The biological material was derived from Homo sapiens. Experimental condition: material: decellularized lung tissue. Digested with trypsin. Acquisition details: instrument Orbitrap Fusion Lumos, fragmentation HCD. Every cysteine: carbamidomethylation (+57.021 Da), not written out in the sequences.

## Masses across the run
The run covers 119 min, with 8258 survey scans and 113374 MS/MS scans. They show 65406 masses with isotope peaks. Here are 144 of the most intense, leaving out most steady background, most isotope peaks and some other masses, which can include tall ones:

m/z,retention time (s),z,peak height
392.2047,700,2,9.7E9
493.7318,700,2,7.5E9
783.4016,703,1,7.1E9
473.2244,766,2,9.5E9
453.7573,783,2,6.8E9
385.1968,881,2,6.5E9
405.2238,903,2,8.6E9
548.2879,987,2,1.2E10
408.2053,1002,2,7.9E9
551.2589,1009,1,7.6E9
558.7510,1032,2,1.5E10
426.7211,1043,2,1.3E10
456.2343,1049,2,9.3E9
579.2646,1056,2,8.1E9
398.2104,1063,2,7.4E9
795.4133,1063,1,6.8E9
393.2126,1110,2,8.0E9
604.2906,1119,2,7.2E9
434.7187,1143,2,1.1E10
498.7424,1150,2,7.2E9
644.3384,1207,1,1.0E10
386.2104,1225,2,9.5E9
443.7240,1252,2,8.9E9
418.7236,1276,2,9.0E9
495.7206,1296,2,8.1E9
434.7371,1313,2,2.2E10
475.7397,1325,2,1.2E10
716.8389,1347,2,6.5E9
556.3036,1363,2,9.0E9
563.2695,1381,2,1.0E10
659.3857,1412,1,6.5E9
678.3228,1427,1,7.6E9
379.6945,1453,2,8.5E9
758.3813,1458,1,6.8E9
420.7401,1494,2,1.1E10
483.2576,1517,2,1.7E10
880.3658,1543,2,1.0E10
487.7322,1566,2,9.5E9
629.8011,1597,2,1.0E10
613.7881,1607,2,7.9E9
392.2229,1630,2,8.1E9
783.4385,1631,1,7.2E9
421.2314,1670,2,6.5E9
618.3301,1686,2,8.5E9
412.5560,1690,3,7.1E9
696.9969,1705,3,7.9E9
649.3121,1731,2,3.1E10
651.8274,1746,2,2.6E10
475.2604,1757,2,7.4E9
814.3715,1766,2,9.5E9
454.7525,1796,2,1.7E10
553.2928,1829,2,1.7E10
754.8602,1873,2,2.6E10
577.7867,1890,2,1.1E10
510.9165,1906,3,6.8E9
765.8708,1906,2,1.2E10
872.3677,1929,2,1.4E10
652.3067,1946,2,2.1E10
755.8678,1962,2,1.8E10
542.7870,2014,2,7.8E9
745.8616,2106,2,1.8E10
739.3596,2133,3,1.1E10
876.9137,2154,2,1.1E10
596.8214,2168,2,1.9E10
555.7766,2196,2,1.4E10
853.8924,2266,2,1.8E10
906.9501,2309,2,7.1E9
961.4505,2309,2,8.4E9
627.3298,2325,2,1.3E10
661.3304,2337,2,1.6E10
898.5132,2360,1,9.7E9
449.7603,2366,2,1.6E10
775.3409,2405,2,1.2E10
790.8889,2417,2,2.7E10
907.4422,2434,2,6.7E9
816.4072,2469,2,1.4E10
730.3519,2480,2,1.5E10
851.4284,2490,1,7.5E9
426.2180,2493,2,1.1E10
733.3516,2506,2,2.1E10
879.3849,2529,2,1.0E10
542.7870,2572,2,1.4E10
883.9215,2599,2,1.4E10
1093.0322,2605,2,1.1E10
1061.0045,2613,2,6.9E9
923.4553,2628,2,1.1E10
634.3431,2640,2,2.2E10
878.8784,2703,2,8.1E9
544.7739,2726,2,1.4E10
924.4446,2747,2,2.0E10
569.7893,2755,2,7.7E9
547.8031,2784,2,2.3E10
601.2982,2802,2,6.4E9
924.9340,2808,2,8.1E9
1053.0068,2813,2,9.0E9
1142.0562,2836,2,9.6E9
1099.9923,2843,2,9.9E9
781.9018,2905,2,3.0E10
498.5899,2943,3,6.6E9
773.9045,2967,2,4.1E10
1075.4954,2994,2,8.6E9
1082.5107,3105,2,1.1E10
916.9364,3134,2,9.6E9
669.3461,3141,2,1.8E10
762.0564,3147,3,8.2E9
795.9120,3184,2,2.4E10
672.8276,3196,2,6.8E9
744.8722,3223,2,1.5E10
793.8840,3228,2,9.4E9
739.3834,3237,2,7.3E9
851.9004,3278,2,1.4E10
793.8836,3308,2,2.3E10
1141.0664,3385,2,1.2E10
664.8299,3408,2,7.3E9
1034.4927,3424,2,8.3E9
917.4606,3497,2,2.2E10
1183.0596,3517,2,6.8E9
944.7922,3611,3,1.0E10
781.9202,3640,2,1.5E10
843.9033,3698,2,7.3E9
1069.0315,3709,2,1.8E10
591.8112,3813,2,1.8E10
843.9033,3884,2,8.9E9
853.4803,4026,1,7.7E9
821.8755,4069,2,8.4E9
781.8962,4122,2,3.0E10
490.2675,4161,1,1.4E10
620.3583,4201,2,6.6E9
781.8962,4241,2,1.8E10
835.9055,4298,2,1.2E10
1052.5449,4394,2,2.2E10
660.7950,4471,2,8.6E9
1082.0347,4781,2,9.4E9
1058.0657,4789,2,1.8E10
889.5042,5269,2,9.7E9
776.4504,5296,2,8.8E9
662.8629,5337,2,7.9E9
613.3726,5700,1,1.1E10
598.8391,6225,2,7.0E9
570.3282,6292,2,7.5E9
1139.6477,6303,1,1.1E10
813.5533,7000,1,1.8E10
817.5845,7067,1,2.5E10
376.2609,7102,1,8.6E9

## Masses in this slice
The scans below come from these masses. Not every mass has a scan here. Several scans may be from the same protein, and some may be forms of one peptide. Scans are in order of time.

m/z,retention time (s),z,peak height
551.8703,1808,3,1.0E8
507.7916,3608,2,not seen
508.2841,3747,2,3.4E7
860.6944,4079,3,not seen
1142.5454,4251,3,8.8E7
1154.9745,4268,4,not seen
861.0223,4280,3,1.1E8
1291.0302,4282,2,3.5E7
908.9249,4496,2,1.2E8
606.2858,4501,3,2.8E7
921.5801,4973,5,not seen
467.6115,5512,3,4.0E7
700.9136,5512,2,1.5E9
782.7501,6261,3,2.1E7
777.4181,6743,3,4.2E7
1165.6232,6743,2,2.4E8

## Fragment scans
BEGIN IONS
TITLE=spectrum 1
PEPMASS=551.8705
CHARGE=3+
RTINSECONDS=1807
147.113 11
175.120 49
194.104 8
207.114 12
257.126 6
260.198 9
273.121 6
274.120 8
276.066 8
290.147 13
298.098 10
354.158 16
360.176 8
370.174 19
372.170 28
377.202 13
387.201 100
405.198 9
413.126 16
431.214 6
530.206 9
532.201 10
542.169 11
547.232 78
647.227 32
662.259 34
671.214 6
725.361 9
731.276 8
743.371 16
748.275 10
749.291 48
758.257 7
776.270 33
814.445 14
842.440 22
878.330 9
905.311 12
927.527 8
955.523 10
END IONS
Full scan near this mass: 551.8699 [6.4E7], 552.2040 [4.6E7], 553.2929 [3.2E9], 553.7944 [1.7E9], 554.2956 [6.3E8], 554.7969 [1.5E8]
Plausible peptides:
1. SFHCDEESDCPDR, near certain, 99%
Protein: Basement membrane-specific heparan sulfate proteoglycan core protein (HSPG2, P98160)
Peaks accounted for:
m/z 175.120: y1 +R
m/z 290.147: y2 +D
m/z 387.201: y3 +P
m/z 194.104: y3²⁺
m/z 547.232: y4 +C
m/z 274.120: y4²⁺
m/z 662.259: y5 +D
m/z 749.291: y6 +S
m/z 878.330: y7 +E
m/z 372.170: b3 +SFH
m/z 532.201: b4 +C
m/z 647.227: b5 +D
m/z 776.270: b6 +E
m/z 905.311: b7 +E
m/z 273.121: y2-NH3
m/z 370.174: y3-NH3
m/z 530.206: y4-NH3
m/z 731.276: y6-H2O
m/z 354.158: b3-H2O
m/z 758.257: b6-H2O
m/z 207.114: a2
m/z 748.275: a6
m/z 276.066: CD internal
m/z 298.098: HC internal
m/z 413.126: HCD internal
m/z 542.169: HCDE internal

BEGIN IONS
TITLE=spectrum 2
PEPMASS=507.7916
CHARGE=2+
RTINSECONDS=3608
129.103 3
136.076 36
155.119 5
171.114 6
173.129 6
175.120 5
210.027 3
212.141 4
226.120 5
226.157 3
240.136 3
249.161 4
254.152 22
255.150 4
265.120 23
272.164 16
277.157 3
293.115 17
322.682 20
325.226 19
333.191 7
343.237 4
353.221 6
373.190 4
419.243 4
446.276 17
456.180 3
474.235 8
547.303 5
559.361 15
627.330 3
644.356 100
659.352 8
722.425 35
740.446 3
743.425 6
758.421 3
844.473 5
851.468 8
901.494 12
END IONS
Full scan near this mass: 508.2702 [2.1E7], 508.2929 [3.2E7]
Plausible peptides:
1. LGTVPQFPR, near certain, 99%
Protein: Basement membrane-specific heparan sulfate proteoglycan core protein (HSPG2, P98160)
Peaks accounted for:
m/z 175.120: y1 +R
m/z 419.243: y3 +FP
m/z 547.303: y4 +Q
m/z 644.356: y5 +P
m/z 322.682: y5²⁺
m/z 743.425: y6 +V
m/z 844.473: y7 +T
m/z 901.494: y8 +G
m/z 171.114: b2 +LG
m/z 272.164: b3 +T
m/z 255.150: y2-NH3
m/z 627.330: y5-NH3
m/z 254.152: b3-H2O
m/z 353.221: b4-H2O
m/z 226.120: PQ internal
m/z 373.190: PQF internal

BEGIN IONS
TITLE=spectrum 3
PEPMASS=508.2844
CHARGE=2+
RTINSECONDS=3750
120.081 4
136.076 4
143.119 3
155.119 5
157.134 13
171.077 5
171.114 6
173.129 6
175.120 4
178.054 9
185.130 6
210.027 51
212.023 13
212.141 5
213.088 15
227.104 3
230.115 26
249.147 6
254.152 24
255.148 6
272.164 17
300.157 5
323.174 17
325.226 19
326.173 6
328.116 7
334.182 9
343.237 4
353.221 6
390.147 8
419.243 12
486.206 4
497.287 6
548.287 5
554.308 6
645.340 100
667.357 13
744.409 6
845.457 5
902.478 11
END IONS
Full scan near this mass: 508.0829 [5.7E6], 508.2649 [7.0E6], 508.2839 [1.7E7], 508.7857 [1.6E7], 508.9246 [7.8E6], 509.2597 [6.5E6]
Compared with scan 2, this peptide measures about 0.99 Da heavier. The peaks in common include that scan's b2, b3, y1 and y3. Shifted by that mass, divided by the ion's charge: scan 2's y4 to 548.287, y5 to 645.340, y5²⁺ to 323.174, y6 to 744.409, y7 to 845.457.
Plausible peptides:
1. LGTVPQ(deam)FPR, near certain, 99%
Protein: Basement membrane-specific heparan sulfate proteoglycan core protein (HSPG2, P98160)
Peaks accounted for:
m/z 175.120: y1 +R
m/z 419.243: y3 +FP
m/z 548.287: y4 +Q(deam)
m/z 645.340: y5 +P
m/z 323.174: y5²⁺
m/z 744.409: y6 +V
m/z 845.457: y7 +T
m/z 902.478: y8 +G
m/z 171.114: b2 +LG
m/z 272.164: b3 +T
m/z 255.148: y2-NH3
m/z 254.152: b3-H2O
m/z 353.221: b4-H2O
m/z 143.119: a2
m/z 227.104: PQ(deam) internal
m/z 326.173: VPQ(deam) internal
m/z 120.081: F immonium

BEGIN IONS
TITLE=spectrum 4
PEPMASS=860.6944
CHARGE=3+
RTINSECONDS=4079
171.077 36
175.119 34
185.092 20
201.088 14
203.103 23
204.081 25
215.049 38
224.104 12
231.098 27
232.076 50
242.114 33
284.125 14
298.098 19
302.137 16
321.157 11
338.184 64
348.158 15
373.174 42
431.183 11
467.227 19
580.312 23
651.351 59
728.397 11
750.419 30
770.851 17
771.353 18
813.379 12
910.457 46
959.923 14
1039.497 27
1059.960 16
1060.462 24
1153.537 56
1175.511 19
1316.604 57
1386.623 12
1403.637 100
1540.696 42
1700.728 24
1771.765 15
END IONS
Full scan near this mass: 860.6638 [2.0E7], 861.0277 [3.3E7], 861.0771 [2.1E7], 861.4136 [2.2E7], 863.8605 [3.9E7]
Plausible peptides:
1. ACTEAEFACHSYNECVALEYR, near certain, 99%
Protein: Basement membrane-specific heparan sulfate proteoglycan core protein (HSPG2, P98160)
Peaks accounted for:
m/z 175.119: y1 +R
m/z 338.184: y2 +Y
m/z 467.227: y3 +E
m/z 580.312: y4 +L
m/z 651.351: y5 +A
m/z 750.419: y6 +V
m/z 910.457: y7 +C
m/z 1039.497: y8 +E
m/z 1153.537: y9 +N
m/z 1316.604: y10 +Y
m/z 1403.637: y11 +S
m/z 1540.696: y12 +H
m/z 770.851: y12²⁺
m/z 1700.728: y13 +C
m/z 1771.765: y14 +A
m/z 959.923: y15²⁺ +F
m/z 1059.960: y17²⁺ +AE
m/z 232.076: b2 +AC
m/z 321.157: y2-NH3
m/z 204.081: a2
m/z 201.088: EA internal
m/z 203.103: TE-CO internal
m/z 231.098: TE internal
m/z 284.125: TEA-H2O internal
m/z 298.098: CH internal
m/z 302.137: TEA internal
m/z 348.158: AEF internal
m/z 431.183: TEAE internal
m/z 771.353: y12²⁺ isotope
m/z 1060.462: y17²⁺ isotope

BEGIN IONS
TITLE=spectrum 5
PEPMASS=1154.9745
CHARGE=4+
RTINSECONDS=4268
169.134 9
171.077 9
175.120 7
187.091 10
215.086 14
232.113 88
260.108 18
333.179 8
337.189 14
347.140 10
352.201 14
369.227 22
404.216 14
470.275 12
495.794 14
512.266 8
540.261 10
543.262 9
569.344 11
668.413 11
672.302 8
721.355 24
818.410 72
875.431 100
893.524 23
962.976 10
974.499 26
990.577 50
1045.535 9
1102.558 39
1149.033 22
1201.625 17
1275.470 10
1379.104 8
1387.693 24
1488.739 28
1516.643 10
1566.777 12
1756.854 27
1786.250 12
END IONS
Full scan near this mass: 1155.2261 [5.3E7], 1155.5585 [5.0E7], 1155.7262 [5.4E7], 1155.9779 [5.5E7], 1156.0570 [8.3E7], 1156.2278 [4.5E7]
Plausible peptides:
1. CVSTNM(ox)CIPASFHCDEESDCPDRSDEFGCM(ox)PPQVVTPPR, toss-up, 60%
2. anything else, toss-up, 40%
Protein: Basement membrane-specific heparan sulfate proteoglycan core protein (HSPG2, P98160), if the peptide is right
Peaks accounted for:
m/z 175.120: y1 +R
m/z 369.227: y3 +PP
m/z 470.275: y4 +T
m/z 569.344: y5 +V
m/z 668.413: y6 +V
m/z 893.524: y8 +PQ
m/z 990.577: y9 +P
m/z 495.794: y9²⁺
m/z 260.108: b2 +CV
m/z 347.140: b3 +S
m/z 352.201: y3-NH3
m/z 1566.777: y14-CH4SO
m/z 232.113: a2
m/z 540.261: PASFH internal

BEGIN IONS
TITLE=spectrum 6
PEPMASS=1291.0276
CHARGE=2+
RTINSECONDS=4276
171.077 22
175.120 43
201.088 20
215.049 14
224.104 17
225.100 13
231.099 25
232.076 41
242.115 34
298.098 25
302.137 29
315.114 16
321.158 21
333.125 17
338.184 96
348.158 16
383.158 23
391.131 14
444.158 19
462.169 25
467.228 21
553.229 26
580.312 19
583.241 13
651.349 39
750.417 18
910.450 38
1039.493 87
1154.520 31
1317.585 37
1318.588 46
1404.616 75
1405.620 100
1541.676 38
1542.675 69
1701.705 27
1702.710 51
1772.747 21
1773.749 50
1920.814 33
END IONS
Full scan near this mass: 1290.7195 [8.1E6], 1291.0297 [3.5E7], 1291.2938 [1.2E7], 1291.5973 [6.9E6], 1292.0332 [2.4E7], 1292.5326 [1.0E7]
Compared with scan 4, this peptide measures about 0.98 Da heavier. The peaks in common include scan 4's y1, y2, y3, y4, y5, y6, y7 and y8. Shifted by that mass: scan 4's y9 to 1154.520, y10 to 1317.585, y11 to 1404.616, y12 to 1541.676, y13 to 1701.705.
Plausible peptides:
1. ACTEAEFACHSYN(deam)ECVALEYR, near certain, 99%
Protein: Basement membrane-specific heparan sulfate proteoglycan core protein (HSPG2, P98160)
Peaks accounted for:
m/z 175.120: y1 +R
m/z 338.184: y2 +Y
m/z 467.228: y3 +E
m/z 580.312: y4 +L
m/z 651.349: y5 +A
m/z 750.417: y6 +V
m/z 910.450: y7 +C
m/z 1039.493: y8 +E
m/z 1154.520: y9 +N(deam)
m/z 1317.585: y10 +Y
m/z 1404.616: y11 +S
m/z 1541.676: y12 +H
m/z 1701.705: y13 +C
m/z 1772.747: y14 +A
m/z 232.076: b2 +AC
m/z 333.125: b3 +T
m/z 462.169: b4 +E
m/z 321.158: y2-NH3
m/z 315.114: b3-H2O
m/z 444.158: b4-H2O
m/z 201.088: EA internal
m/z 225.100: HS internal
m/z 231.099: TE internal
m/z 298.098: CH internal
m/z 302.137: TEA internal
m/z 348.158: AEF internal
m/z 391.131: CTE internal
m/z 1318.588: y10 isotope
m/z 1405.620: y11 isotope
m/z 1542.675: y12 isotope
m/z 1702.710: y13 isotope

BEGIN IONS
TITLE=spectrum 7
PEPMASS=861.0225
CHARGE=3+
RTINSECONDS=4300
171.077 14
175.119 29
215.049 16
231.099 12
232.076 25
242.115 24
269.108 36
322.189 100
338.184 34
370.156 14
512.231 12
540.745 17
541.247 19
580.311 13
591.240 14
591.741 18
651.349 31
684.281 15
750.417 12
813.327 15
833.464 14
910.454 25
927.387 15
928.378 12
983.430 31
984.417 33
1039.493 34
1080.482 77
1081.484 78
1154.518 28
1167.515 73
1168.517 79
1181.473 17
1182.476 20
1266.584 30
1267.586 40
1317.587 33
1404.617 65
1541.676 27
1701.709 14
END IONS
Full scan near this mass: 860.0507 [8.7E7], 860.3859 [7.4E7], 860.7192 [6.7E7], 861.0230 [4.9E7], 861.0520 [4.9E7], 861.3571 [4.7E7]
Same neutral mass as scan 6, in a different charge state and at about the same time. The peaks in common include scan 6's y6, y7, y8, y9, y10, y11, y12 and y13.
Plausible peptides:
1. ACTEAEFACHSYN(deam)ECVALEYR, near certain, 99%
Protein: Basement membrane-specific heparan sulfate proteoglycan core protein (HSPG2, P98160)
Peaks accounted for:
m/z 175.119: y1 +R
m/z 338.184: y2 +Y
m/z 580.311: y4 +LE
m/z 651.349: y5 +A
m/z 750.417: y6 +V
m/z 910.454: y7 +C
m/z 1039.493: y8 +E
m/z 1154.518: y9 +N(deam)
m/z 1317.587: y10 +Y
m/z 1404.617: y11 +S
m/z 1541.676: y12 +H
m/z 1701.709: y13 +C
m/z 232.076: b2 +AC

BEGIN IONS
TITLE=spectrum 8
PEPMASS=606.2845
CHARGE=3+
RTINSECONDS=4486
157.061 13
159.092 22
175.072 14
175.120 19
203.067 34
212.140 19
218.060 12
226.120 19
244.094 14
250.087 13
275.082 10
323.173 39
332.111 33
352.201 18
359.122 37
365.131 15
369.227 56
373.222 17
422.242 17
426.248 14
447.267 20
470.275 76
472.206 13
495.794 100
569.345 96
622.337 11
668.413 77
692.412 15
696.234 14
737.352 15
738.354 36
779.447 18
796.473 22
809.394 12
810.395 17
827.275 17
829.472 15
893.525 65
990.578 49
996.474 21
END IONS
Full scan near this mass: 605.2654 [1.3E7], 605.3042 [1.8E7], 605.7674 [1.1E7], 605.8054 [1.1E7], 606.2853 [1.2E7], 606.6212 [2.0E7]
Plausible peptides:
1. SDEFGCMPPQVVTPPR, near certain, 99%
Protein: Basement membrane-specific heparan sulfate proteoglycan core protein (HSPG2, P98160)
Peaks accounted for:
m/z 175.120: y1 +R
m/z 369.227: y3 +PP
m/z 470.275: y4 +T
m/z 569.345: y5 +V
m/z 668.413: y6 +V
m/z 796.473: y7 +Q
m/z 893.525: y8 +P
m/z 447.267: y8²⁺
m/z 990.578: y9 +P
m/z 495.794: y9²⁺
m/z 203.067: b2 +SD
m/z 332.111: b3 +E
m/z 696.234: b6 +FGC
m/z 827.275: b7 +M
m/z 352.201: y3-NH3
m/z 779.447: y7-NH3
m/z 175.072: a2
m/z 218.060: GC internal
m/z 226.120: PQ internal
m/z 323.173: PPQ internal
m/z 365.131: FGC internal
m/z 422.242: PPQV internal

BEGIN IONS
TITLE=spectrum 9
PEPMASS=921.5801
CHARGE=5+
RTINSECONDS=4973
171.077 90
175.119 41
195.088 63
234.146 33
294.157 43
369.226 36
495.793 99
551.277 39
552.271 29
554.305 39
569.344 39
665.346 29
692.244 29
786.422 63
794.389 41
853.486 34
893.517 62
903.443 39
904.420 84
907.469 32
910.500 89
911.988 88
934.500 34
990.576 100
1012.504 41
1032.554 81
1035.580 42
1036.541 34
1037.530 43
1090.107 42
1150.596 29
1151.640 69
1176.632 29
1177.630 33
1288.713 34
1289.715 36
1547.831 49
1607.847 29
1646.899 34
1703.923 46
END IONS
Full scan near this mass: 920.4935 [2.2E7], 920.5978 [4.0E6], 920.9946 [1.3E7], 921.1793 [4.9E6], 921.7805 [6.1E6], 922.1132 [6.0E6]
Plausible peptides:
1. CVSTN(deam)M(ox)CIPASFHCDEESDCPDRSDEFGCMPPQVVTPPR isolated at M+2, toss-up, 55%
2. anything else, toss-up, 45%
Protein: Basement membrane-specific heparan sulfate proteoglycan core protein (HSPG2, P98160), if the peptide is right
Peaks accounted for:
m/z 175.119: y1 +R
m/z 369.226: y3 +PP
m/z 569.344: y5 +VT
m/z 893.517: y8 +PQV
m/z 990.576: y9 +P
m/z 495.793: y9²⁺
m/z 692.244: b6-H2O

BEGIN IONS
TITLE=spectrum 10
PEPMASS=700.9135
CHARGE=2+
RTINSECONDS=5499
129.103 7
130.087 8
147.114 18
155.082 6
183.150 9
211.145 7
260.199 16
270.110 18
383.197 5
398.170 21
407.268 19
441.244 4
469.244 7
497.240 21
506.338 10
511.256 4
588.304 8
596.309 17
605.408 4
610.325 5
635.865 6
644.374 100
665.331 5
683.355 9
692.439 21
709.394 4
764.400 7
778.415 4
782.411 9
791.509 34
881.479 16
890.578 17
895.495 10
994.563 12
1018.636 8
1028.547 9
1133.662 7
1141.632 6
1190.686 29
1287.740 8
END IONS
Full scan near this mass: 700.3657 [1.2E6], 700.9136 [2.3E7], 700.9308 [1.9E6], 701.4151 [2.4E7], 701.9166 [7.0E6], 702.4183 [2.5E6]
Plausible peptides:
1. IPGDQVVSVVFIK, near certain, 99%
Protein: Basement membrane-specific heparan sulfate proteoglycan core protein (HSPG2, P98160)
Peaks accounted for:
m/z 147.114: y1 +K
m/z 260.199: y2 +I
m/z 407.268: y3 +F
m/z 506.338: y4 +V
m/z 605.408: y5 +V
m/z 692.439: y6 +S
m/z 791.509: y7 +V
m/z 890.578: y8 +V
m/z 1018.636: y9 +Q
m/z 1133.662: y10 +D
m/z 1190.686: y11 +G
m/z 1287.740: y12 +P
m/z 644.374: y12²⁺
m/z 211.145: b2 +IP
m/z 383.197: b4 +GD
m/z 511.256: b5 +Q
m/z 610.325: b6 +V
m/z 709.394: b7 +V
m/z 895.495: b9 +SV
m/z 994.563: b10 +V
m/z 1141.632: b11 +F
m/z 129.103: y1-H2O
m/z 130.087: y1-NH3
m/z 635.865: y12-NH3²⁺
m/z 778.415: b8-H2O
m/z 183.150: a2
m/z 155.082: PG internal
m/z 270.110: PGD internal
m/z 398.170: PGDQ internal
m/z 497.240: PGDQV internal
m/z 596.309: PGDQVV internal

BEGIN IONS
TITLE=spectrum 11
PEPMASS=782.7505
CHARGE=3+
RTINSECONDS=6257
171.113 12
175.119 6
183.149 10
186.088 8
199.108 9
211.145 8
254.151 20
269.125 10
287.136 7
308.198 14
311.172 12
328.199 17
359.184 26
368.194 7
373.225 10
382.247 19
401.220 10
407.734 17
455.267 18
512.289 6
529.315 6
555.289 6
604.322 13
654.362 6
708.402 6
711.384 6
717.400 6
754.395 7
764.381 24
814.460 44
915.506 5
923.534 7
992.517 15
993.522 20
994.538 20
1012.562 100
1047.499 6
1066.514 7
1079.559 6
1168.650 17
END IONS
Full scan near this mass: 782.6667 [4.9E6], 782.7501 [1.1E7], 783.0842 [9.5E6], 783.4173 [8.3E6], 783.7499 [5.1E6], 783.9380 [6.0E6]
Plausible peptides:
1. GQTVTFTCVAIGVPTPIINW(ox)R, long shot, 35%
2. anything else, likely, 65%
Protein: Basement membrane-specific heparan sulfate proteoglycan core protein (HSPG2, P98160), if the peptide is right
Peaks accounted for:
m/z 175.119: y1 +R
m/z 604.322: y4 +INW(ox)
m/z 717.400: y5 +I
m/z 814.460: y6 +P
m/z 407.734: y6²⁺
m/z 915.506: y7 +T
m/z 1012.562: y8 +P
m/z 1168.650: y10 +GV
m/z 186.088: b2 +GQ
m/z 287.136: b3 +T
m/z 359.184: y2-H2O
m/z 269.125: b3-H2O
m/z 368.194: b4-H2O
m/z 1047.499: b10-H2O
m/z 171.113: VA internal
m/z 183.149: PI-CO internal
m/z 199.108: PT internal
m/z 211.145: PI internal
m/z 254.151: GVP internal

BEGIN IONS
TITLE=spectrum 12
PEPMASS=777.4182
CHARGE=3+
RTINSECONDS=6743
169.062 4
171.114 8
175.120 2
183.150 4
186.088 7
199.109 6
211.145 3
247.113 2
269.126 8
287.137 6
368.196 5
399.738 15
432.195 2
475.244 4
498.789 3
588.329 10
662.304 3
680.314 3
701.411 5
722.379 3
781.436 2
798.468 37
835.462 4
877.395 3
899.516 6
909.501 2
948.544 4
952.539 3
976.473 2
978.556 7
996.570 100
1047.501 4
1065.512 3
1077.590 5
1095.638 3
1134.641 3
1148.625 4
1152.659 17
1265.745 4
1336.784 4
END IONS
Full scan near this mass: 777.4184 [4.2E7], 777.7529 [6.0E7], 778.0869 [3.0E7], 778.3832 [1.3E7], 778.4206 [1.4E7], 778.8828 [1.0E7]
Plausible peptides:
1. GQTVTFTCVAIGVPTPIINWR, near certain, 98%
Protein: Basement membrane-specific heparan sulfate proteoglycan core protein (HSPG2, P98160)
Peaks accounted for:
m/z 175.120: y1 +R
m/z 475.244: y3 +NW
m/z 588.329: y4 +I
m/z 701.411: y5 +I
m/z 798.468: y6 +P
m/z 399.738: y6²⁺
m/z 899.516: y7 +T
m/z 996.570: y8 +P
m/z 498.789: y8²⁺
m/z 1095.638: y9 +V
m/z 1152.659: y10 +G
m/z 1265.745: y11 +I
m/z 1336.784: y12 +A
m/z 186.088: b2 +GQ
m/z 287.137: b3 +T
m/z 1065.512: b10
m/z 781.436: y6-NH3
m/z 978.556: y8-H2O
m/z 1134.641: y10-H2O
m/z 169.062: b2-NH3
m/z 269.126: b3-H2O
m/z 368.196: b4-H2O
m/z 877.395: b8-H2O
m/z 1047.501: b10-H2O
m/z 171.114: VA internal
m/z 183.150: PI-CO internal
m/z 199.109: PT internal
m/z 211.145: PI internal
m/z 432.195: TCVA internal
Probable co-eluting peptide: ENYAELLEDAFLK (2+, m/z 777.89): y6 722.379, y7 835.462, y8 948.544, y9 1077.590, y10 1148.625

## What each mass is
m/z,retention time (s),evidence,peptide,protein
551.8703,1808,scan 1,SFHCDEESDCPDR,HSPG2
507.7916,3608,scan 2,LGTVPQFPR,HSPG2
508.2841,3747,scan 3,LGTVPQ(deam)FPR,HSPG2
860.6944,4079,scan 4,ACTEAEFACHSYNECVALEYR,HSPG2
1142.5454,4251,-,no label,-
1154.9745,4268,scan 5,CVSTNM(ox)CIPASFHCDEESDCPDRSDEFGCM(ox)PPQVVTPPR (uncertain),"HSPG2, if the peptide is right"
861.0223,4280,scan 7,ACTEAEFACHSYN(deam)ECVALEYR,HSPG2
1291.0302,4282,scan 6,ACTEAEFACHSYN(deam)ECVALEYR,HSPG2
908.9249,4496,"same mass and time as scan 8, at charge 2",SDEFGCMPPQVVTPPR,HSPG2
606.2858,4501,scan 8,SDEFGCMPPQVVTPPR,HSPG2
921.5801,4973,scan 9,CVSTN(deam)M(ox)CIPASFHCDEESDCPDRSDEFGCMPPQVVTPPR isolated at M+2 (uncertain),"HSPG2, if the peptide is right"
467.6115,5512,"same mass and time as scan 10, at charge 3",IPGDQVVSVVFIK,HSPG2
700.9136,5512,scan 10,IPGDQVVSVVFIK,HSPG2
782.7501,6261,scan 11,GQTVTFTCVAIGVPTPIINW(ox)R (only a guess),"HSPG2, if the peptide is right"
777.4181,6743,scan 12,GQTVTFTCVAIGVPTPIINWR,HSPG2
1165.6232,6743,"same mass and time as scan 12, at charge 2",GQTVTFTCVAIGVPTPIINWR,HSPG2

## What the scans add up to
- Scans 1, 2, 3, 4, 6, 7, 8, 10 and 12: 6 peptides of Basement membrane-specific heparan sulfate proteoglycan core protein (HSPG2, P98160). These scans cover residues 126-138, 189-218, 385-413 and 421-441 of its 4391 residues. Scans 5, 9 and 11 may belong here too.